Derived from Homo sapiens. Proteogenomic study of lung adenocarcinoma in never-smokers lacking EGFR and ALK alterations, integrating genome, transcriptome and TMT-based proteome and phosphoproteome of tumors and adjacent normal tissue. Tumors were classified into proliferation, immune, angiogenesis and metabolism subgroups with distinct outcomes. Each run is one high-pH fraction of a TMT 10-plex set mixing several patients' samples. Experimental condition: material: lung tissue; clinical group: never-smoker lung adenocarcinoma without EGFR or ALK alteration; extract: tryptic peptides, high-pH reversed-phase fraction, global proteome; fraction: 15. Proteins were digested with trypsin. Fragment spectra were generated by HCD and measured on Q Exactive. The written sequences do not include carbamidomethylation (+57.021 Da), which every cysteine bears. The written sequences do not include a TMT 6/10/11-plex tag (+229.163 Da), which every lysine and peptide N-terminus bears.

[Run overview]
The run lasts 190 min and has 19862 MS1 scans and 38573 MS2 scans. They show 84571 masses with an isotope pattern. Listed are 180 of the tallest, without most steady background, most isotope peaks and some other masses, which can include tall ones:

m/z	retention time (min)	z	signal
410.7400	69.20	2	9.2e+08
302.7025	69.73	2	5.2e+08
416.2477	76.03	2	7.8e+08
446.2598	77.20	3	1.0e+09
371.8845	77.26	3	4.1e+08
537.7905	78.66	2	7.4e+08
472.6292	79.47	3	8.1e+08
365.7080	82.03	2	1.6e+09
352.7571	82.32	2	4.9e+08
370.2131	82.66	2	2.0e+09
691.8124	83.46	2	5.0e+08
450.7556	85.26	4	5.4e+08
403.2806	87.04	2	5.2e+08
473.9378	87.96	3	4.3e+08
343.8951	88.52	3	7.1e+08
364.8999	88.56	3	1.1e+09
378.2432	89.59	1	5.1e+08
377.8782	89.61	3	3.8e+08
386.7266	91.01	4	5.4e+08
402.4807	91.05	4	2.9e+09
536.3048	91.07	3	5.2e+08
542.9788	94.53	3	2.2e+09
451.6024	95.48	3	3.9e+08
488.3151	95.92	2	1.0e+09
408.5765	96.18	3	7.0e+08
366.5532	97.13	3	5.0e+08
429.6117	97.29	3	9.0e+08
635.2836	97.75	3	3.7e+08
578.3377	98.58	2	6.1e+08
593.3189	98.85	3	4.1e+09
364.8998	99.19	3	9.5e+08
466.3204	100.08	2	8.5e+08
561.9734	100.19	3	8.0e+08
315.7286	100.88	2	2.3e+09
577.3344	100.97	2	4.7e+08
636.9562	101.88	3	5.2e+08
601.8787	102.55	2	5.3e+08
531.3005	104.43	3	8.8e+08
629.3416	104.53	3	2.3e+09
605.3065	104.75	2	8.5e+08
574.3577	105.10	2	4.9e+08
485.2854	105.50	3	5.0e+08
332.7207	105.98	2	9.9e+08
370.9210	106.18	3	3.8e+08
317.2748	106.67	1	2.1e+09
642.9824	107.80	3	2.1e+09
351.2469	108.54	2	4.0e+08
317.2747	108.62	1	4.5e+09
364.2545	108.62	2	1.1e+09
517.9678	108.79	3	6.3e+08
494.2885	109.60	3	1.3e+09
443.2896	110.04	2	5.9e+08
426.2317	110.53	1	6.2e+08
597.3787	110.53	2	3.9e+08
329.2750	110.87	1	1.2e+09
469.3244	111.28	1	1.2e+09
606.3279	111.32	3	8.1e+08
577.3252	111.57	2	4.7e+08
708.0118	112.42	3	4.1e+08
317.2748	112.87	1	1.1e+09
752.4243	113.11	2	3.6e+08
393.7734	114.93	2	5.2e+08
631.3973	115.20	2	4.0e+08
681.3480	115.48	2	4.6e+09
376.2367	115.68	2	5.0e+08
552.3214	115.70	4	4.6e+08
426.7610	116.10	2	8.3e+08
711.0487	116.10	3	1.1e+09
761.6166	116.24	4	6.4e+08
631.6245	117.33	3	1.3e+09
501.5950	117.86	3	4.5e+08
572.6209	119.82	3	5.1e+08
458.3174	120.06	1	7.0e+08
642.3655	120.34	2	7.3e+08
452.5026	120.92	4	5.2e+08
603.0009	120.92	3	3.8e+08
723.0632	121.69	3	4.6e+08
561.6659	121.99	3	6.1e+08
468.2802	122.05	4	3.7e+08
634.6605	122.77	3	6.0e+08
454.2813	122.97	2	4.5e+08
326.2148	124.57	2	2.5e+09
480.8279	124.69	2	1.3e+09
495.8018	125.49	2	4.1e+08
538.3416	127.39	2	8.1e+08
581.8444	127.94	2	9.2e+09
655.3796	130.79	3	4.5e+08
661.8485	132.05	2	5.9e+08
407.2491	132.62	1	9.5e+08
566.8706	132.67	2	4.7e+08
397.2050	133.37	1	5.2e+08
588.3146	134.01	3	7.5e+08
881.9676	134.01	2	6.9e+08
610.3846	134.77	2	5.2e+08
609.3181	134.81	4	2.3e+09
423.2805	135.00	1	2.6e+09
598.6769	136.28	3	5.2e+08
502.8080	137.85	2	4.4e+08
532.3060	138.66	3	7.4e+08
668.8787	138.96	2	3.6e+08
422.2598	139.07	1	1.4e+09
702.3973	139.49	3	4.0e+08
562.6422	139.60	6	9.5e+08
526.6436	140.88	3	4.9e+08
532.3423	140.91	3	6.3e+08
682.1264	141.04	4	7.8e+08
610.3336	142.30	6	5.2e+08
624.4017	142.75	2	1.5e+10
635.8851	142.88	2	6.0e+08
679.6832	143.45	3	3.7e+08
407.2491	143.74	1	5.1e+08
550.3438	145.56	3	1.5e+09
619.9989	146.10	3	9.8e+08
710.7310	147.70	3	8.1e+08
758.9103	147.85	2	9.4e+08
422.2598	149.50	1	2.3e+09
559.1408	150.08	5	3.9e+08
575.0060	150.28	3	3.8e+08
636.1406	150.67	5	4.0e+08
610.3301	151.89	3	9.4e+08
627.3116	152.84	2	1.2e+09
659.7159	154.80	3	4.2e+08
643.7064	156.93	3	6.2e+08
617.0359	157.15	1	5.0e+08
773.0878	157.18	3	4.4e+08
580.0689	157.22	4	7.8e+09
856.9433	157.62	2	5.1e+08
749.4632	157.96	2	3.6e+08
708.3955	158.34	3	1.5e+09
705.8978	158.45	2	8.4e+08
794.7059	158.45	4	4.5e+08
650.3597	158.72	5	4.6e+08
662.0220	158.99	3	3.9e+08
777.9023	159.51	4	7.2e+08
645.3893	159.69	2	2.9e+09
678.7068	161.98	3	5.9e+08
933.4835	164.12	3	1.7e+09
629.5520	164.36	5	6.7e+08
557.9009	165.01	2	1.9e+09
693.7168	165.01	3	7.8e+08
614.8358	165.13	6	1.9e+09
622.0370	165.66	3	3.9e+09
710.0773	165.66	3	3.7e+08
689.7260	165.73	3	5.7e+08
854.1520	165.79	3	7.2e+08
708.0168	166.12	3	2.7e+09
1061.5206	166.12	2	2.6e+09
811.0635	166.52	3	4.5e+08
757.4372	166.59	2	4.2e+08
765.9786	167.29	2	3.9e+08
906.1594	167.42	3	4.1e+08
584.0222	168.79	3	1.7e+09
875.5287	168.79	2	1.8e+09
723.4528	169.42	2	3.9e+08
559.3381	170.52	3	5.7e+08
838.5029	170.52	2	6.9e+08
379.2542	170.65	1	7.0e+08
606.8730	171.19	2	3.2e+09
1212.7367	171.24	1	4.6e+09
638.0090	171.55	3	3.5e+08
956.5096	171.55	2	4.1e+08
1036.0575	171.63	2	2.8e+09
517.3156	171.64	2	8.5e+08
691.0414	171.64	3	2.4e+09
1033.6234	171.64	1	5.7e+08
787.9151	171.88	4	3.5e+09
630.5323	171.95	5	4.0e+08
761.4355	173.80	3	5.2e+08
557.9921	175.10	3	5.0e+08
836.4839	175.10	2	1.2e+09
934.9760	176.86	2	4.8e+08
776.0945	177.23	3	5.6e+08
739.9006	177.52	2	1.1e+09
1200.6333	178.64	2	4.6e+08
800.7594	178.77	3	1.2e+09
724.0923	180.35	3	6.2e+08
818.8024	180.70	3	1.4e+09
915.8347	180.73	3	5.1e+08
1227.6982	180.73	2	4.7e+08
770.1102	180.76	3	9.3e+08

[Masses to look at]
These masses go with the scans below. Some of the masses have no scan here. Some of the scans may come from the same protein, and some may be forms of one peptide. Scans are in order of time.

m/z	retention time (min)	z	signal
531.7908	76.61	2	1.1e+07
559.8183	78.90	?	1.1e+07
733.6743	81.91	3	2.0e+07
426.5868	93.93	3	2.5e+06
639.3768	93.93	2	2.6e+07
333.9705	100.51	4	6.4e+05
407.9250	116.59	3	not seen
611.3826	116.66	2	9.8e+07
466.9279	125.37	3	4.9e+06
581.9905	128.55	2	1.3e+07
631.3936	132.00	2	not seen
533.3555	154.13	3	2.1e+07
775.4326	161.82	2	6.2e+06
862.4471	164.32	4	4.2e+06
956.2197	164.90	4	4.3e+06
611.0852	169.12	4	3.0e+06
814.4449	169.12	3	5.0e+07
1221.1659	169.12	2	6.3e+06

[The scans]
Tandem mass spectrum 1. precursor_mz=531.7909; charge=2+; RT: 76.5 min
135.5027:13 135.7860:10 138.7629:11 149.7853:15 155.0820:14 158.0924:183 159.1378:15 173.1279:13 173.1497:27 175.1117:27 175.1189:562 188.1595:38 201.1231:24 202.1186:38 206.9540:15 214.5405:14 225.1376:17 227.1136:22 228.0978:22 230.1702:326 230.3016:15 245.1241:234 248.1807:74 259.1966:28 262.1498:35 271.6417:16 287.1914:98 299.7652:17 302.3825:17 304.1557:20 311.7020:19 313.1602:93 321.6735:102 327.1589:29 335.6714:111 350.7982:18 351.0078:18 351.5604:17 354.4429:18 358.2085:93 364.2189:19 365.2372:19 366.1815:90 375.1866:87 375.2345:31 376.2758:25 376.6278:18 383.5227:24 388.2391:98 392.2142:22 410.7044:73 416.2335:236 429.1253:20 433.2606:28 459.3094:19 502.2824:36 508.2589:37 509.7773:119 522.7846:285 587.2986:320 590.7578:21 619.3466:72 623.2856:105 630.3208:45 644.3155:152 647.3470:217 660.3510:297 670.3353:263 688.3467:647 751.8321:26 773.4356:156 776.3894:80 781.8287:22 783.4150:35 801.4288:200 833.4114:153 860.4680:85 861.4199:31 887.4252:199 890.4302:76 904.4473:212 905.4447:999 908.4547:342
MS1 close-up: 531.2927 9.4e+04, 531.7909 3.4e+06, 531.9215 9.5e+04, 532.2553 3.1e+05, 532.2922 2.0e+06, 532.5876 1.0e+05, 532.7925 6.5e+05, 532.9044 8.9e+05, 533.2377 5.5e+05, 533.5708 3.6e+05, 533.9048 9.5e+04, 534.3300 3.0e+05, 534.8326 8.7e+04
Hits:
1) GENGTLSR, 0.95
Ions assigned: 688.3467: b5; 175.1189: y1; 230.1702: tag ion; 587.2986: b4; 660.3510: a5; 522.7846: precursor-18^2; 670.3353: b5-18; 416.2335: b2; 245.1241: y2-17; 647.3470: y6; 801.4288: b6; 158.0924: y1-17; 773.4356: a6; 388.2391: a2; 287.1914: b1; 358.2085: y3-17; 776.3894: y7; 630.3208: y6-17; 502.2824: a3; 783.4150: b6-18; 262.1498: y2; 375.2345: y3; 259.1966: a1; 201.1231: LS internal; 173.1279: LS-28 internal

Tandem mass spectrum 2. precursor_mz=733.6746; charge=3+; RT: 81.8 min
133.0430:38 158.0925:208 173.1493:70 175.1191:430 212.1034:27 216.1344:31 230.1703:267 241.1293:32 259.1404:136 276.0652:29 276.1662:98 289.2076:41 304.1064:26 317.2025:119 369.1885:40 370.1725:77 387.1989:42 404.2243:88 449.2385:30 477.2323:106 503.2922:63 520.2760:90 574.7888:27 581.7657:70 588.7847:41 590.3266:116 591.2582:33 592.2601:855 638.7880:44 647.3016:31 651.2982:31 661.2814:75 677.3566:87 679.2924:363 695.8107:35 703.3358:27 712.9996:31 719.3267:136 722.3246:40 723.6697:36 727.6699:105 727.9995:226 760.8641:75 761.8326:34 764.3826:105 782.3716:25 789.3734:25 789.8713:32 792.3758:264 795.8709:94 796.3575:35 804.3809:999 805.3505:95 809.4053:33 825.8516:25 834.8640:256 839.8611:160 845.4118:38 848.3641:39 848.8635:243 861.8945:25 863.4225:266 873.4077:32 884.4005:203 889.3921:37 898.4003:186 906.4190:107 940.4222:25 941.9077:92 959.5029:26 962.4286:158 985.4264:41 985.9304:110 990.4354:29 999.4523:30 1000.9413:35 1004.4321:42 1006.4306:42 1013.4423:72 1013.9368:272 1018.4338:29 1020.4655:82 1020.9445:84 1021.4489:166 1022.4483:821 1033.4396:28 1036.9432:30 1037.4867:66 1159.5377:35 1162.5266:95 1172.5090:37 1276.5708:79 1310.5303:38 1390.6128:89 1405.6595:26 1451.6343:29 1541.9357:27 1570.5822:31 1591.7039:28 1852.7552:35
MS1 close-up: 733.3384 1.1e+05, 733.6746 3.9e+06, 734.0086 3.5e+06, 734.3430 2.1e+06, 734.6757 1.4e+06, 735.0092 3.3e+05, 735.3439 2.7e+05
Hits:
1) SCDSLNNRCEGSSVQTR, 0.99
Ions assigned: 804.3809: y14^2; 592.2601: b3; 175.1191: y1; 679.2924: b4; 230.1703: tag ion; 863.4225: y8; 792.3758: b5; 848.8635: b13^2; 727.9995: precursor-17^3; 158.0925: y1-17; 898.4003: b14^2; 839.8611: b13-18^2; 962.4286: b15^2; 259.1404: y2-17; 317.2025: b1; 590.3266: y5; 906.4190: b6; 477.2323: b2; 727.6699: precursor-18^3; 764.3826: a5; 276.1662: y2; 1162.5266: y10-17; 805.3505: b12^2; 795.8709: y14-17^2; 941.9077: y16^2; 1390.6128: y12-17; 404.2243: y3; 677.3566: y6; 1020.4655: b7; 1276.5708: y11-17; 760.8641: y13^2; 661.2814: b4-18; 581.7657: y10-17^2; 503.2922: y4; 638.7880: y11-17^2; 1004.4321: b16-17^2; 387.1989: y3-17; 1006.4306: y9-17; 289.2076: a1; 588.7847: b8^2; 133.0430: imm. C(cam); 845.4118: y8-18; 889.3921: b6-17; 1159.5377: b8-17; 695.8107: y12-17^2; 761.8326: b11^2; 647.3016: y11^2; 651.2982: a4; 449.2385: a2; 276.0652: CD internal; 861.8945: y15^2

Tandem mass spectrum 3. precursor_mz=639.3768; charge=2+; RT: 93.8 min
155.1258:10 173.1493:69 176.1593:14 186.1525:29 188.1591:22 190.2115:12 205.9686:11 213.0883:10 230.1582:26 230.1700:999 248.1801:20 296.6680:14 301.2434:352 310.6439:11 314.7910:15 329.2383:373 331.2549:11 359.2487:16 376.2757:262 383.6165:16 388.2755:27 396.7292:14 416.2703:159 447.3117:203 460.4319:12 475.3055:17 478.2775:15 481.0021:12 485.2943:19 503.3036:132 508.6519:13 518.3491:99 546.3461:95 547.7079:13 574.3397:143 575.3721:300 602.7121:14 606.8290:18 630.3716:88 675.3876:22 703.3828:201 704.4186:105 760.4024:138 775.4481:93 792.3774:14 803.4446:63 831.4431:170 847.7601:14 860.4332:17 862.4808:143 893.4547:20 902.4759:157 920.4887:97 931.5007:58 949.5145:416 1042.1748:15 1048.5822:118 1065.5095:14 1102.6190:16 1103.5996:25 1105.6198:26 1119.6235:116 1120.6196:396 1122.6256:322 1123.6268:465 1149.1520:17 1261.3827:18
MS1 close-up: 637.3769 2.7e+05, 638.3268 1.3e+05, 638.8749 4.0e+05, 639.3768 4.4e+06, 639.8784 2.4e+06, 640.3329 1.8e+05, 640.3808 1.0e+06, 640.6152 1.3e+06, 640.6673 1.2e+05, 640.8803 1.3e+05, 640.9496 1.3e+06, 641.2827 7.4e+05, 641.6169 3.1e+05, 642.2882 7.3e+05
Hits:
1) VSSAEGAAK, 0.99
Ions assigned: 230.1700: tag ion; 949.5145: y8; 329.2383: b1; 301.2434: a1; 575.3721: y4; 376.2757: y1; 447.3117: y2; 703.3828: b5; 831.4431: b7; 416.2703: b2; 902.4759: b8; 862.4808: y7; 574.3397: b4; 760.4024: b6; 503.3036: b3; 704.4186: y5; 518.3491: y3; 546.3461: a4; 775.4481: y6; 630.3716: precursor-18^2; 803.4446: a7; 931.5007: y8-18; 388.2755: a2; 675.3876: a5; 485.2943: b3-18; 475.3055: a3; 359.2487: y1-17

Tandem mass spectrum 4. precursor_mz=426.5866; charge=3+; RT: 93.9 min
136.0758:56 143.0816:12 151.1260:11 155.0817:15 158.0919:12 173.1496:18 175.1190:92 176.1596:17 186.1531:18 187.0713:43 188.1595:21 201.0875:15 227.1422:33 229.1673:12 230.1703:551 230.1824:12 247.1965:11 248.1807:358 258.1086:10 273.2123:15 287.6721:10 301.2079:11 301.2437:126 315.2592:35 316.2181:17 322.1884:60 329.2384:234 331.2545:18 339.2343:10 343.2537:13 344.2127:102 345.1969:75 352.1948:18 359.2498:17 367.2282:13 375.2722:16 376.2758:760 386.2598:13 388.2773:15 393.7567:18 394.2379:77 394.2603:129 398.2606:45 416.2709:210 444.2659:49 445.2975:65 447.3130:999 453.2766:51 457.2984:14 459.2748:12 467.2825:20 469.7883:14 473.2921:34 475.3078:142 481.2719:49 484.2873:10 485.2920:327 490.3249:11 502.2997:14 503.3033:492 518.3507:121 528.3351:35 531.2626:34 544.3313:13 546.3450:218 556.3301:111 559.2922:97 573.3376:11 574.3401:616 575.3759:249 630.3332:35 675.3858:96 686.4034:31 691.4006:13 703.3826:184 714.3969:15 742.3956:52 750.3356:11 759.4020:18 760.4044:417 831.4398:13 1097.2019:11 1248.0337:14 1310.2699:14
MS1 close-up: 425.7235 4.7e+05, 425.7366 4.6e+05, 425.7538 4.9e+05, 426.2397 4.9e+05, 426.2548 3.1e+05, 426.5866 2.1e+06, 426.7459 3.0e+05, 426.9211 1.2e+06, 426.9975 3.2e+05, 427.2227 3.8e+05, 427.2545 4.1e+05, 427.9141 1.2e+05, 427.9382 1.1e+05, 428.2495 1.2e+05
Same neutral mass as scan 3, in a different charge state and at about the same time. The peaks in common include that scan's b4, b5, b6, b7, y1, y2, y3 and y4.
Hits:
1) VSSAEGAAK, 0.99
Ions assigned: 447.3130: y2; 376.2758: y1; 574.3401: b4; 230.1703: tag ion; 503.3033: b3; 760.4044: b6; 485.2920: b3-18; 575.3759: y4; 329.2384: b1; 546.3450: a4; 416.2709: b2; 703.3826: b5; 475.3078: a3; 301.2437: a1; 518.3507: y3; 556.3301: b4-18; 675.3858: a5; 742.3956: b6-18; 398.2606: b2-18; 187.0713: EG internal; 686.4034: y5-18; 359.2498: y1-17; 201.0875: AE internal; 388.2773: a2; 831.4398: b7; 143.0816: AA internal; 258.1086: AEG internal

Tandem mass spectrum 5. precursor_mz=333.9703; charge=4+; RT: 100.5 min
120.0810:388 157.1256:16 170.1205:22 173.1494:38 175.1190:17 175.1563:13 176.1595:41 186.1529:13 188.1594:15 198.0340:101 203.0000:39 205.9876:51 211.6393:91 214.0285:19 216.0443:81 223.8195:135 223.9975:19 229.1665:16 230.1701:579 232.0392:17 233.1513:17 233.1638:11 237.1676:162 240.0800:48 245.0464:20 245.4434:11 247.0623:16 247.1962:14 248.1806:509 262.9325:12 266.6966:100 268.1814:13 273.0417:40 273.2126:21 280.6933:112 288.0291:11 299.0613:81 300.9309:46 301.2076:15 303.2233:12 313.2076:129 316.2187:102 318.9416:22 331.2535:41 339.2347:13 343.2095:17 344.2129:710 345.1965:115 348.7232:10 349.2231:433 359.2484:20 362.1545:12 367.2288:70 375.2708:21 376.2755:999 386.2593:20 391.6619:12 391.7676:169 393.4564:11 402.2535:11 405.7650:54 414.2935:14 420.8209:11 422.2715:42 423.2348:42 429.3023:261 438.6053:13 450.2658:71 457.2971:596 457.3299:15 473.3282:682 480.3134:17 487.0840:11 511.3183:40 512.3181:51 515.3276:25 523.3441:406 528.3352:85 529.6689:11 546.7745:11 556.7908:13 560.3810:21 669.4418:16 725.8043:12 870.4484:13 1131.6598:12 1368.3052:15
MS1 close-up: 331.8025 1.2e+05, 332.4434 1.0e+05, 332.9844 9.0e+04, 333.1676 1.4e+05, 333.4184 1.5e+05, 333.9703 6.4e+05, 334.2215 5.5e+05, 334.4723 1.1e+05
Hits: unidentified

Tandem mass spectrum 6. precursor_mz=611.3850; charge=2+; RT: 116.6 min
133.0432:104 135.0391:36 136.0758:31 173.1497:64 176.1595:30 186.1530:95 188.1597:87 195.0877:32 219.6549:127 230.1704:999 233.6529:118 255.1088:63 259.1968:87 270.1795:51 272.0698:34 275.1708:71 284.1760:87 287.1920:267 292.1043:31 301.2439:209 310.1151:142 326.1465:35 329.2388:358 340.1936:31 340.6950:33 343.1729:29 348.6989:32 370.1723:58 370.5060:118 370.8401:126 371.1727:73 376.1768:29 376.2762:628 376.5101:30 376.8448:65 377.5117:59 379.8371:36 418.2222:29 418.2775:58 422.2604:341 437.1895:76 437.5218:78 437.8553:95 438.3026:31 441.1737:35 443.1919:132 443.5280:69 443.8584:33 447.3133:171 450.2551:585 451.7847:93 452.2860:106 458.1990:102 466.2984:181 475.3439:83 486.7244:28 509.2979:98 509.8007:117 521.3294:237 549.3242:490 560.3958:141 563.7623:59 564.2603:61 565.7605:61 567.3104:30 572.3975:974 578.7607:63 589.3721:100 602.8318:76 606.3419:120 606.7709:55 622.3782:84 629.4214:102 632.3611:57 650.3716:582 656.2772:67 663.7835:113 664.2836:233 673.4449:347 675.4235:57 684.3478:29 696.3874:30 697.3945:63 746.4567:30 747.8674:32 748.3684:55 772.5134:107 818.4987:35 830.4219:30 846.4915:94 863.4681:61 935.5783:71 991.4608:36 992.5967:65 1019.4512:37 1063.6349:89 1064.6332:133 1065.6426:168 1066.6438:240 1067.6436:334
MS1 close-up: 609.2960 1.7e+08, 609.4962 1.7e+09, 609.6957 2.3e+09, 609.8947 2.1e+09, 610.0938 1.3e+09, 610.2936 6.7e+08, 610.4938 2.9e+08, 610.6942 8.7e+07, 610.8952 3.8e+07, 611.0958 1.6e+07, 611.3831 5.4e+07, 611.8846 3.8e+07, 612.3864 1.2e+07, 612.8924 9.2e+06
Hits:
1) GYVTPVK, 0.99
Ions assigned: 230.1704: tag ion; 572.3975: y3; 376.2762: y1; 450.2551: b2; 650.3716: b4; 549.3242: b3; 673.4449: y4; 422.2604: a2; 287.1920: b1; 521.3294: a3; 772.5134: y5; 846.4915: b6; 259.1968: a1; 622.3782: a4; 475.3439: y2; 935.5783: y6; 632.3611: b4-18; 818.4987: a6; 136.0758: imm. Y

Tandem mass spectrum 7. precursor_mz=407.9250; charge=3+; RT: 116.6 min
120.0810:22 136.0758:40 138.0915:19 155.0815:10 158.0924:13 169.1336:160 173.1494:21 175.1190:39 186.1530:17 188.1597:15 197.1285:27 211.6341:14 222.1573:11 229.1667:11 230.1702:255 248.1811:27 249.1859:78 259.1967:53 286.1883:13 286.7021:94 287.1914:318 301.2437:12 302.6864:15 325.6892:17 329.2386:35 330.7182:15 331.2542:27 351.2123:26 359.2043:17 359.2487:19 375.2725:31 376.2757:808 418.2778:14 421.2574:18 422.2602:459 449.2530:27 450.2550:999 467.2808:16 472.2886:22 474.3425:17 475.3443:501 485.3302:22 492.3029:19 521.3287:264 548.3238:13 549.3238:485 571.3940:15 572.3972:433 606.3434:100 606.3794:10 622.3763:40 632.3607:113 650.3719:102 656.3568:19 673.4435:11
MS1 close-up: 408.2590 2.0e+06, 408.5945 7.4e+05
The same neutral mass as scan 6, at another charge and at about the same time. Shared peaks include scan 6's b1, b2, b3, b4, y1, y2, y3 and y4.
Hits:
1) GYVTPVK, 0.99
Ions assigned: 450.2550: b2; 376.2757: y1; 475.3443: y2; 549.3238: b3; 422.2602: a2; 572.3972: y3; 287.1914: b1; 521.3287: a3; 230.1702: tag ion; 169.1336: PV-28 internal; 632.3607: b4-18; 650.3719: b4; 286.7021: y3^2; 259.1967: a1; 622.3763: a4; 136.0758: imm. Y; 197.1285: PV internal; 359.2487: y1-17; 673.4435: y4

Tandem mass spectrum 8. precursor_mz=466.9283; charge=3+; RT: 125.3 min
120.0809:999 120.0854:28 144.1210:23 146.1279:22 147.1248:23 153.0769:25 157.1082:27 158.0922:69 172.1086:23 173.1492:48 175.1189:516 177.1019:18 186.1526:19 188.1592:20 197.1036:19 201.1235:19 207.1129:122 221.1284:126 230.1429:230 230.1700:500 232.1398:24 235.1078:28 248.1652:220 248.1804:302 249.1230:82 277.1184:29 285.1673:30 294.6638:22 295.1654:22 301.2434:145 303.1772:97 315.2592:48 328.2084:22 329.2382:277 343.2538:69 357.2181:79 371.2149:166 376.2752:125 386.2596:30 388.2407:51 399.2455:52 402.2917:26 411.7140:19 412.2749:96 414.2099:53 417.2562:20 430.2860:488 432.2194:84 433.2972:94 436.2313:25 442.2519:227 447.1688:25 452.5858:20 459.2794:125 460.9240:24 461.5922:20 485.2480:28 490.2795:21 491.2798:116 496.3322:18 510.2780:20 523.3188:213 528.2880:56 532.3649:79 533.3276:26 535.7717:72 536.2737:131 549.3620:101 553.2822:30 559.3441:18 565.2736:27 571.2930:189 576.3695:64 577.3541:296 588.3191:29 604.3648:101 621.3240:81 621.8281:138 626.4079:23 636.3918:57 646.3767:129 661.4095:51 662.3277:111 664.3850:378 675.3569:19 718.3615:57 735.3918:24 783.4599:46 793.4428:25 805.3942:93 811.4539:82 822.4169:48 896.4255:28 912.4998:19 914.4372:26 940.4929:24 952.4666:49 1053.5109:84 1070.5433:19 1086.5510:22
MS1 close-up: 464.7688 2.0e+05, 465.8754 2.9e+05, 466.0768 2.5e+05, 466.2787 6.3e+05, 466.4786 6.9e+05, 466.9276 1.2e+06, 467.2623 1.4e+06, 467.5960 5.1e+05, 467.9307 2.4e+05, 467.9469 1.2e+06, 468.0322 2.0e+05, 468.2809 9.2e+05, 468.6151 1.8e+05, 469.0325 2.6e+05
Hits:
1) VTFSFEAGRR, 0.99
Ions assigned: 120.0809: imm. F; 175.1189: y1; 230.1700: tag ion; 430.2860: b2; 664.3850: b4; 577.3541: b3; 329.2382: b1; 230.1429: y4^2; 442.2519: y4-17; 571.2930: y5-17; 371.2149: y3-17; 301.2434: a1; 646.3767: b4-18; 221.1284: TF-28 internal; 459.2794: y4; 207.1129: FS-28 internal; 549.3620: a3; 412.2749: b2-18; 805.3942: y7-17; 1053.5109: y9-17; 811.4539: b5; 249.1230: TF internal; 535.7717: y9^2; 158.0922: y1-17; 718.3615: y6-17; 636.3918: a4; 414.2099: EAGR internal; 388.2407: y3; 952.4666: y8-17; 822.4169: y7; 783.4599: a5; 285.1673: AGR internal; 588.3191: y5; 277.1184: FE internal; 485.2480: y8^2; 235.1078: FS internal; 157.1082: y1-18; 402.2917: a2; 793.4428: b5-18; 940.4929: b6; 735.3918: y6; 460.9240: precursor-18^3; 294.6638: y5^2; 912.4998: a6; 411.7140: y7^2; 1070.5433: y9; 559.3441: b3-18

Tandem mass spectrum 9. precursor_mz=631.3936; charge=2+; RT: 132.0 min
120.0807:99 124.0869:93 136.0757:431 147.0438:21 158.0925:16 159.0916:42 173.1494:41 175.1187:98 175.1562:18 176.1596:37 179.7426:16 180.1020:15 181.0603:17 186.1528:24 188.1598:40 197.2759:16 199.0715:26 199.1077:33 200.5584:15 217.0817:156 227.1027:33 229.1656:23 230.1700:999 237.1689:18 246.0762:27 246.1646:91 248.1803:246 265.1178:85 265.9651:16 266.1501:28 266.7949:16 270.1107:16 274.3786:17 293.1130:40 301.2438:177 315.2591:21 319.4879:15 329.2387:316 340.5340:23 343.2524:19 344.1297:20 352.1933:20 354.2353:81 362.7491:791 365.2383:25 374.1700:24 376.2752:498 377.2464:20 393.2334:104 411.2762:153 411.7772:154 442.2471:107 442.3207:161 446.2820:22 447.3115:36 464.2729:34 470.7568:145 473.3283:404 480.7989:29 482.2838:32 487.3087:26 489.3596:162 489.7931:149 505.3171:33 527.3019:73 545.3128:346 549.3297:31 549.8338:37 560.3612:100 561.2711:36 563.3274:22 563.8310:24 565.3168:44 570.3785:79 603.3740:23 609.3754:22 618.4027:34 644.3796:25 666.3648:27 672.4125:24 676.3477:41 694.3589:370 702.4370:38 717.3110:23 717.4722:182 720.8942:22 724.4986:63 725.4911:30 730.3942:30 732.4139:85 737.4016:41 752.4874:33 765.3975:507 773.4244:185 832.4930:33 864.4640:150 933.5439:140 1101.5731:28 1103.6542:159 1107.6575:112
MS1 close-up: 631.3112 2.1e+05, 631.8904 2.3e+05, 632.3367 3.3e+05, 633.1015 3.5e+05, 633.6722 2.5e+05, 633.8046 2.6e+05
Hits:
1) VTDVELK, 0.99
Ions assigned: 230.1700: tag ion; 376.2752: y1; 545.3128: b3; 329.2387: b1; 773.4244: b5; 717.4722: y4; 301.2438: a1; 489.3596: y2; 933.5439: y6; 527.3019: b3-18; 618.4027: y3; 832.4930: y5; 644.3796: b4

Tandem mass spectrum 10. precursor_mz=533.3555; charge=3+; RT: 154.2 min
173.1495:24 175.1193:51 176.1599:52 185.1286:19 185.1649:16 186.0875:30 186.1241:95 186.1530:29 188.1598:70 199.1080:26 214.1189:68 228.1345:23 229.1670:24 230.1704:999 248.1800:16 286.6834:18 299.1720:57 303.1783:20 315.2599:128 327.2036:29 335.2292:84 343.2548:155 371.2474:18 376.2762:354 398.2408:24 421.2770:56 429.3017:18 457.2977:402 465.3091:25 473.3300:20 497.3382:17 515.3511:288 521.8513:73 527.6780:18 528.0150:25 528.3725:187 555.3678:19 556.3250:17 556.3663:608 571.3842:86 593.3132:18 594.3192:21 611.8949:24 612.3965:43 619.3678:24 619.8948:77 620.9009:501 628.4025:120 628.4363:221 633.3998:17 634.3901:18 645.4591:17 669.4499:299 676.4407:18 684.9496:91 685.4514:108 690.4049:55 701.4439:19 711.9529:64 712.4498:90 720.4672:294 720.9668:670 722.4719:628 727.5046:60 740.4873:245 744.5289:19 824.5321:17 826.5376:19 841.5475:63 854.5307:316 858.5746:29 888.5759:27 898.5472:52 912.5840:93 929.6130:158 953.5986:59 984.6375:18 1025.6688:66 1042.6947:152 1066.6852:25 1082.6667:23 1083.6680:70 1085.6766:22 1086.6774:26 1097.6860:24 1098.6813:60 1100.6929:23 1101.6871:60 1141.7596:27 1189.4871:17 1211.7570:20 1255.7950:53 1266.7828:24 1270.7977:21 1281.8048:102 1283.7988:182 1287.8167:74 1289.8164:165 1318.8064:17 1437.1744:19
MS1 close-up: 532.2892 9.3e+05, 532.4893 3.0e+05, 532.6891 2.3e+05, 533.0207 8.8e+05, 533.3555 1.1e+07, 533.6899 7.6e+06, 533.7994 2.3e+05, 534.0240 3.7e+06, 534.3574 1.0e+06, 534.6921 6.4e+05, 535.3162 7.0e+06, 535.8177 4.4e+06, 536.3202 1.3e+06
Hits:
1) LNVLANVIRK, 0.99
Ions assigned: 230.1704: tag ion; 722.4719: b5-18; 556.3663: b3; 457.2977: b2; 376.2762: y1; 854.5307: b6; 669.4499: b4; 515.3511: y2-17; 740.4873: b5; 628.4363: y3-17; 528.3725: a3; 929.6130: y6; 343.2548: b1; 1042.6947: y7; 315.2599: a1; 628.4025: y9^2; 186.1241: NV-28 internal; 912.5840: y6-17; 571.3842: y8^2; 619.8948: y9-17^2; 521.8513: y7^2; 214.1189: NV internal; 1025.6688: y7-17; 841.5475: y5-17; 727.5046: y4-17; 953.5986: b7; 299.1720: LAN internal; 421.2770: y5-17^2; 1255.7950: y9; 186.0875: AN internal; 327.2036: NVL internal; 858.5746: y5; 1141.7596: y8; 528.0150: precursor-17^3 isotope; 1066.6852: b8; 465.3091: y6^2; 611.8949: b9^2; 398.2408: NVLA internal; 744.5289: y4; 826.5376: a6; 185.1286: LA internal; 527.6780: precursor-17^3; 429.3017: a2; 645.4591: y3

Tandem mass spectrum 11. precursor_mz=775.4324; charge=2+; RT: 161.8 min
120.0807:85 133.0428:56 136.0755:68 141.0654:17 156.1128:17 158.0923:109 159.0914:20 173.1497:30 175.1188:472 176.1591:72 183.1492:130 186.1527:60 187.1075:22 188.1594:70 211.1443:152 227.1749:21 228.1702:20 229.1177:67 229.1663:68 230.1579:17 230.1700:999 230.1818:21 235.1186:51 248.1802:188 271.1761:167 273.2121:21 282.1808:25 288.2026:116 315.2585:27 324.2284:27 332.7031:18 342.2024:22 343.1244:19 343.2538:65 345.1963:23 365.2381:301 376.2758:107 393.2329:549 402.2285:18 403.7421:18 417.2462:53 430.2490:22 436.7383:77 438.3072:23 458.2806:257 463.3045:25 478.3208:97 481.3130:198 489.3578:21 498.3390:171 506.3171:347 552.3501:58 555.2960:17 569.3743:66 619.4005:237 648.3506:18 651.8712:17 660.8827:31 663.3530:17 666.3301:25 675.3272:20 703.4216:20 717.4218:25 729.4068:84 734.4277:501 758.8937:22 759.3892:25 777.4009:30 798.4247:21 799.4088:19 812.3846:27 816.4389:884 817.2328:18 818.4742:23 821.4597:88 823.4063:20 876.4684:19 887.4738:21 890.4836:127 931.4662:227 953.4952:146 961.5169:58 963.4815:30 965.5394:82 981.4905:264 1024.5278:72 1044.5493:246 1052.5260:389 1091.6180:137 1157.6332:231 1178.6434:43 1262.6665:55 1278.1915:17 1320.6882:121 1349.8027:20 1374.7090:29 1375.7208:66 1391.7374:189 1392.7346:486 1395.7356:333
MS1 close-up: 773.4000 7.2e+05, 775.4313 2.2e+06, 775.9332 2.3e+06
Hits:
1) YLLDSCAPLLR, 0.99
Ions assigned: 230.1700: tag ion; 816.4389: y7; 393.2329: b1; 734.4277: b4; 175.1188: y1; 1052.5260: b7; 506.3171: b2; 365.2381: a1; 981.4905: b6; 1044.5493: y9; 619.4005: b3; 1157.6332: y10; 931.4662: y8; 481.3130: y4-17; 498.3390: y4; 271.1761: y2-17; 211.1443: PL internal; 953.4952: a6; 183.1492: PL-28 internal; 288.2026: y2; 158.0923: y1-17; 478.3208: a2; 821.4597: b5; 729.4068: y6; 1024.5278: a7; 136.0755: imm. Y; 229.1177: LD internal; 569.3743: y5; 552.3501: y5-17; 133.0428: imm. C(cam); 1262.6665: b9; 963.4815: b6-18; 324.2284: PLL internal; 282.1808: APL internal; 342.2024: LLD internal; 227.1749: LL internal; 798.4247: y7-18; 799.4088: y7-17

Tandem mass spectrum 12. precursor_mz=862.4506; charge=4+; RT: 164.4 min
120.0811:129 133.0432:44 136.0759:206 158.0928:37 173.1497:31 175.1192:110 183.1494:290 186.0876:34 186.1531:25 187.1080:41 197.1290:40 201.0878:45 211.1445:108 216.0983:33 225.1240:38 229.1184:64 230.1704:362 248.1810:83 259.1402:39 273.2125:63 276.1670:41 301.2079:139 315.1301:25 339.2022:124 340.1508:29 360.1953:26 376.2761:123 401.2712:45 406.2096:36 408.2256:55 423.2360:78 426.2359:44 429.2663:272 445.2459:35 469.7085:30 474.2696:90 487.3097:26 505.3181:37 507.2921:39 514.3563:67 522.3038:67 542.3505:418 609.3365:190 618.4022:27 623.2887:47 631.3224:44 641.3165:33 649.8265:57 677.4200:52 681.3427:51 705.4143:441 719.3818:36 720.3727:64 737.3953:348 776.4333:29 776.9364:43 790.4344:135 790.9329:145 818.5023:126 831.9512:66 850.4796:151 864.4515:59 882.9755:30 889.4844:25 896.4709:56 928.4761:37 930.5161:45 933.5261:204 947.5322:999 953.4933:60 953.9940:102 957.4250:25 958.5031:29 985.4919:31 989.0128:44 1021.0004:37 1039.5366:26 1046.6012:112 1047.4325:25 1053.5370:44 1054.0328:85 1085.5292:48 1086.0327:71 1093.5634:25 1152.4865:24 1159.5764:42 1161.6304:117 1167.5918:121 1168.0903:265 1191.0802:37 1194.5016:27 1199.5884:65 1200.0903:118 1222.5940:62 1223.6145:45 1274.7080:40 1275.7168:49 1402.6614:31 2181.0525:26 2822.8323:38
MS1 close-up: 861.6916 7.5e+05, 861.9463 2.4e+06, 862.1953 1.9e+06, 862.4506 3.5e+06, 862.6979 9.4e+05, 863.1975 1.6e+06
Hits:
1) AQLYIDCEKM[Oxidation]ENAELDVPIQSVFTR isolated at M+3, 0.99
Ions assigned: 947.5322: y8; 705.4143: b4; 542.3505: b3; 230.1704: tag ion; 737.3953: y6; 183.1494: PI-28 internal; 429.2663: b2; 1168.0903: y18-17^2 isotope; 136.0759: imm. Y; 933.5261: b6; 609.3365: y5; 850.4796: y7; 790.9329: b9^2 isotope; 301.2079: b1; 790.4344: b9^2; 120.0811: imm. F; 818.5023: b5; 339.2022: PIQ internal; 1167.5918: y18-17^2; 1200.0903: b16^2 isotope; 1161.6304: y10; 1046.6012: y9; 175.1192: y1; 211.1445: PI internal; 474.2696: y8^2; 423.2360: y3; 1086.0327: b14^2 isotope; 522.3038: y4; 514.3563: a3; 1199.5884: b16^2; 229.1184: ID internal; 720.3727: y6-17; 273.2125: a1; 1222.5940: b8; 677.4200: a4; 1275.7168: y11 isotope; 1085.5292: b14^2; 401.2712: a2; 201.0878: AE internal; 133.0432: imm. C(cam); 426.2359: PIQS internal; 187.1080: SV internal; 276.1670: y2; 1274.7080: y11; 197.1290: VP internal; 259.1402: y2-17; 928.4761: b11^2; 158.0928: y1-17; 1191.0802: b16-17^2; 719.3818: y6-18; 406.2096: y3-17; 186.0876: NA internal; 216.0983: QS internal; 985.4919: b12^2; 360.1953: y6-18^2; 487.3097: EK internal; 1093.5634: b7; 315.1301: ENA internal

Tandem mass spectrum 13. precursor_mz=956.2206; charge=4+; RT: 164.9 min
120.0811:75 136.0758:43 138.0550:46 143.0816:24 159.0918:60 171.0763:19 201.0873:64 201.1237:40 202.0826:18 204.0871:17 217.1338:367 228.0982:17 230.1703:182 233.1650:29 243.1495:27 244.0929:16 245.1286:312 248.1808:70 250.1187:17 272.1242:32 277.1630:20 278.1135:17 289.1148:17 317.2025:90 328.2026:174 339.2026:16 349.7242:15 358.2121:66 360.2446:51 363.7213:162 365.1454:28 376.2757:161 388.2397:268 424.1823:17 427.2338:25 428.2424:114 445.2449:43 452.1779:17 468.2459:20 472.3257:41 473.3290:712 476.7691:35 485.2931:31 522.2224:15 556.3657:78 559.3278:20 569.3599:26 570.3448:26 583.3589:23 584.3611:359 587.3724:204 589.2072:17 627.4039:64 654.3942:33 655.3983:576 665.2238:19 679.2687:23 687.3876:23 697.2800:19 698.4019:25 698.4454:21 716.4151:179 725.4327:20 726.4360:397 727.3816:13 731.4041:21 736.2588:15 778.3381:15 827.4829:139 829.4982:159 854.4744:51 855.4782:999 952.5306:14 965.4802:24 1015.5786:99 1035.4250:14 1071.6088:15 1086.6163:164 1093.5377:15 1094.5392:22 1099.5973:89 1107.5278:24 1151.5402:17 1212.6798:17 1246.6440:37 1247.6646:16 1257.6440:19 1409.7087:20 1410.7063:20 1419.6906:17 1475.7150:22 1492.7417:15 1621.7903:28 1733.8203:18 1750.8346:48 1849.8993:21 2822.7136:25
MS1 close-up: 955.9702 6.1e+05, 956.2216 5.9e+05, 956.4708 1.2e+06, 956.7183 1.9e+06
Hits:
1) SAPVAAEPFLSGTSSNYVEEM[Oxidation]YCAWLENPK, 0.99
Ions assigned: 855.4782: b7; 473.3290: y2; 655.3983: b5; 726.4360: b6; 217.1338: PF-28 internal; 584.3611: b4; 245.1286: PF internal; 388.2397: b2; 587.3724: y3; 230.1703: tag ion; 716.4151: y4; 1086.6163: y7; 376.2757: y1; 829.4982: y5; 827.4829: a7; 1015.5786: y6; 317.2025: b1; 1099.5973: b9; 556.3657: a4; 120.0811: imm. F; 358.2121: PFL internal; 201.0873: AE internal; 627.4039: a5; 159.0918: imm. W; 360.2446: a2; 1750.8346: y12-64; 445.2449: PFLS internal; 136.0758: imm. Y; 201.1237: LS internal; 1246.6440: y8; 272.1242: AAE internal; 485.2931: b3; 1621.7903: y11-64; 365.1454: SNY internal; 570.3448: y3-17; 569.3599: y3-18; 698.4019: y4-18; 143.0816: AA internal; 1849.8993: y13-64; 698.4454: a6; 1410.7063: y9 isotope; 1409.7087: y9; 468.2459: PVAAE internal; 202.0826: SN internal; 250.1187: NY-28 internal; 278.1135: NY internal; 452.1779: SSNY internal; 1212.6798: b10; 289.1148: SSN internal; 339.2026: APVA internal; 244.0929: EN internal; 1492.7417: y10-64; 1071.6088: a9; 952.5306: b8

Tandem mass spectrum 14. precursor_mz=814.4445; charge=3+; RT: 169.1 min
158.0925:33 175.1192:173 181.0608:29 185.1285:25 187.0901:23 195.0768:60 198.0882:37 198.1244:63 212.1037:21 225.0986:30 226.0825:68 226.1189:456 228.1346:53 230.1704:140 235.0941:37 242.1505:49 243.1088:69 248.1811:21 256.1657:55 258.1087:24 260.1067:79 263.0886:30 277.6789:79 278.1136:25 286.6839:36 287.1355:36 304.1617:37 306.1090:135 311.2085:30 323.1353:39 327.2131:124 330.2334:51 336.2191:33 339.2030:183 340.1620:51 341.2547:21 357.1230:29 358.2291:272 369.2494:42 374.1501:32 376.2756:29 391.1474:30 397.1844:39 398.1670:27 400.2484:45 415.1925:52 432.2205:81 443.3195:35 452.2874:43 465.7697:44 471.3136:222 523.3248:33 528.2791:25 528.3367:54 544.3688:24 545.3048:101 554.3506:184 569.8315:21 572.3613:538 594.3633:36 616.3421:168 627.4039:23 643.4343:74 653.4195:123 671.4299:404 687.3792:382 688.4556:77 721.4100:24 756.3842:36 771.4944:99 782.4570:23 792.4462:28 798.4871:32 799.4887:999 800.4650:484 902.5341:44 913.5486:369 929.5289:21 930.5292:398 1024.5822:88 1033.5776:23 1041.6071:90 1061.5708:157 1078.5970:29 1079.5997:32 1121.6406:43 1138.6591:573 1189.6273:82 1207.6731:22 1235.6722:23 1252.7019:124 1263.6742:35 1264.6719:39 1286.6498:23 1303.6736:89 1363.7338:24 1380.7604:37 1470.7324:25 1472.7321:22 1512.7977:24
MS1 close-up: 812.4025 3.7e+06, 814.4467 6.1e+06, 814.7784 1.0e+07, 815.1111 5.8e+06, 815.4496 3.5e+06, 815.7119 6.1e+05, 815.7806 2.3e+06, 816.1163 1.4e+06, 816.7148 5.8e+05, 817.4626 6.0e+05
Hits:
1) QLTVQMMQNPQILAALQER, 0.99
Ions assigned: 799.4887: b5; 1138.6591: y10; 572.3613: b3; 800.4650: y7; 226.1189: PQ internal; 671.4299: b4; 930.5292: b6; 687.3792: y6; 913.5486: y8; 358.2291: b1; 471.3136: b2; 554.3506: b3-18; 339.2030: PQI internal; 175.1192: y1; 616.3421: y5; 1061.5708: b7; 230.1704: tag ion; 1252.7019: y11; 653.4195: b4-18; 545.3048: y4; 771.4944: a5; 1041.6071: y9; 1303.6736: b9; 1024.5822: y9-17; 1189.6273: b8; 432.2205: y3; 260.1067: QM internal; 643.4343: a4; 243.1088: QN internal; 198.1244: PQ-28 internal; 256.1657: LAA internal; 228.1346: VQ internal; 415.1925: y3-17; 330.2334: a1; 340.1620: QNP internal; 242.1505: QI internal; 902.5341: a6; 452.2874: PQIL internal; 1121.6406: y10-17; 369.2494: ILAA internal; 235.0941: MM-28 internal; 304.1617: y2; 1380.7604: y12; 287.1355: y2-17; 594.3633: PQILAA internal; 443.3195: a2; 523.3248: PQILA internal; 158.0925: y1-17; 374.1501: MQN internal; 263.0886: MM internal; 391.1474: QMM internal; 528.2791: y4-17; 185.1285: LA internal; 544.3688: a3; 1363.7338: y12-17; 258.1087: QE internal; 1286.6498: b9-17; 782.4570: b5-17; 1033.5776: a7; 1235.6722: y11-17; 569.8315: y10^2; 212.1037: NP internal

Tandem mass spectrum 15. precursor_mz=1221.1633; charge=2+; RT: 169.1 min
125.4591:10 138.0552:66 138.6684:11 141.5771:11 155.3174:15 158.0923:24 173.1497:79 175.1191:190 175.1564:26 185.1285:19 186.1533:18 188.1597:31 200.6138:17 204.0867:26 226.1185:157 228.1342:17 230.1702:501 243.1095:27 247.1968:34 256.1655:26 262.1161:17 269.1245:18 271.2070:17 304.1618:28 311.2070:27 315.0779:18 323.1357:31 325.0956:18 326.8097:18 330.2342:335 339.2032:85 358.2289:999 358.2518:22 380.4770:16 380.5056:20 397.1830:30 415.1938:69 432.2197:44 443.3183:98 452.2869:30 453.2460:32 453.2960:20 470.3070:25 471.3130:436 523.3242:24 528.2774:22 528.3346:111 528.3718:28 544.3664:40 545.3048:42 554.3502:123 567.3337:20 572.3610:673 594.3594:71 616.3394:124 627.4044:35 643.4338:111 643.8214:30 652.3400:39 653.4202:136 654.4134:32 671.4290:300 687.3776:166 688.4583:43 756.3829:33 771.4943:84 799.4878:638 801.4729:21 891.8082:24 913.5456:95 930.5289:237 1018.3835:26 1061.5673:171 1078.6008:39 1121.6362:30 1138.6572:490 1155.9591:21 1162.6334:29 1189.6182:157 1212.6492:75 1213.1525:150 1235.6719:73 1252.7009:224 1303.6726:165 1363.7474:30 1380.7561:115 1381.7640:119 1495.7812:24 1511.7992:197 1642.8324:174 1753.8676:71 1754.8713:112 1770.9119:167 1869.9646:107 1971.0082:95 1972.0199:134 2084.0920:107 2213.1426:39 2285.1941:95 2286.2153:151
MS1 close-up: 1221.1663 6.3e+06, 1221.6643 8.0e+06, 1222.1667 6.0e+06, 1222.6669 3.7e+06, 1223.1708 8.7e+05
Same neutral mass as scan 14, in a different charge state and at about the same time. Shared peaks include that scan's y3, y4, y5, y6, y8, y10, y11 and y12.
Hits:
1) QLTVQMMQNPQILAALQER, 0.99
Ions assigned: 358.2289: b1; 572.3610: b3; 799.4878: b5; 230.1702: tag ion; 1138.6572: y10; 471.3130: b2; 330.2342: a1; 671.4290: b4; 930.5289: b6; 1252.7009: y11; 1511.7992: y13; 175.1191: y1; 1642.8324: y14; 1061.5673: b7; 1770.9119: y15; 687.3776: y6; 1303.6726: b9; 226.1185: PQ internal; 1189.6182: b8; 1213.1525: precursor-17^2 isotope; 653.4202: b4-18; 1972.0199: y17 isotope; 616.3394: y5; 554.3502: b3-18; 1381.7640: y12 isotope; 1380.7561: y12; 1754.8713: y15-17 isotope; 643.4338: a4; 1869.9646: y16; 2084.0920: y18; 443.3183: a2; 913.5456: y8; 1971.0082: y17; 339.2032: PQI internal; 771.4943: a5; 1212.6492: precursor-17^2; 1235.6719: y11-17; 1753.8676: y15-17; 594.3594: PQILAA internal; 415.1938: y3-17; 432.2197: y3; 545.3048: y4; 544.3664: a3; 453.2460: NPQI internal; 1121.6362: y10-17; 452.2869: PQIL internal; 304.1618: y2; 243.1095: QN internal; 256.1655: LAA internal; 158.0923: y1-17; 523.3242: PQILA internal; 528.2774: y4-17; 185.1285: LA internal; 228.1342: VQ internal

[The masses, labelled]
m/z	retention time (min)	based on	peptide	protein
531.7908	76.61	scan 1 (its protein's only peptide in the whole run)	GENGTLSR	CHP1 (rests on one peptide)
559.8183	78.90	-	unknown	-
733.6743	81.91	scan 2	SCDSLNNRCEGSSVQTR	THBS1
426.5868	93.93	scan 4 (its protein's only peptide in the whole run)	VSSAEGAAK	HMGN1 (rests on one peptide)
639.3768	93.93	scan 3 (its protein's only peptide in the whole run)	VSSAEGAAK	HMGN1 (rests on one peptide)
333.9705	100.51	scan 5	unknown	-
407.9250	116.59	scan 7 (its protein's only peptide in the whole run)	GYVTPVK	CTSL (or a close relative) (rests on one peptide)
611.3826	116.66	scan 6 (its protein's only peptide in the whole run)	GYVTPVK	CTSL (or a close relative) (rests on one peptide)
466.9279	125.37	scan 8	VTFSFEAGRR	DOK2
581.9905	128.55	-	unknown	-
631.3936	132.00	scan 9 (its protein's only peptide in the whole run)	VTDVELK	USP32 (rests on one peptide)
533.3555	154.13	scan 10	LNVLANVIRK	OGDH (or a close relative)
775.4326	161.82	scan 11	YLLDSCAPLLR	GCN1
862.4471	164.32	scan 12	AQLYIDCEKM[Oxidation]ENAELDVPIQSVFTR isolated at M+3	THBS1
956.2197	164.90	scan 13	SAPVAAEPFLSGTSSNYVEEM[Oxidation]YCAWLENPK	OGDH
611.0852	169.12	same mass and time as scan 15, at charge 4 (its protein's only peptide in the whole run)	QLTVQMMQNPQILAALQER	NAP1L1 (rests on one peptide)
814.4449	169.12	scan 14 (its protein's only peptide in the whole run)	QLTVQMMQNPQILAALQER	NAP1L1 (rests on one peptide)
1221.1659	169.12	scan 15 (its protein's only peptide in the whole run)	QLTVQMMQNPQILAALQER	NAP1L1 (rests on one peptide)

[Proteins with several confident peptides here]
- Scans 2 and 12: 2 peptides of Thrombospondin-1 (THBS1, P07996). These scans cover residues 165-189 and 405-421 of its 1170 residues.
- Scans 10 and 13: 2 peptides of 2-oxoglutarate dehydrogenase complex component E1 (OGDH, Q02218). These scans cover residues 41-70 and 315-324 of its 1023 residues. 1 of the peptides could also come from a close relative.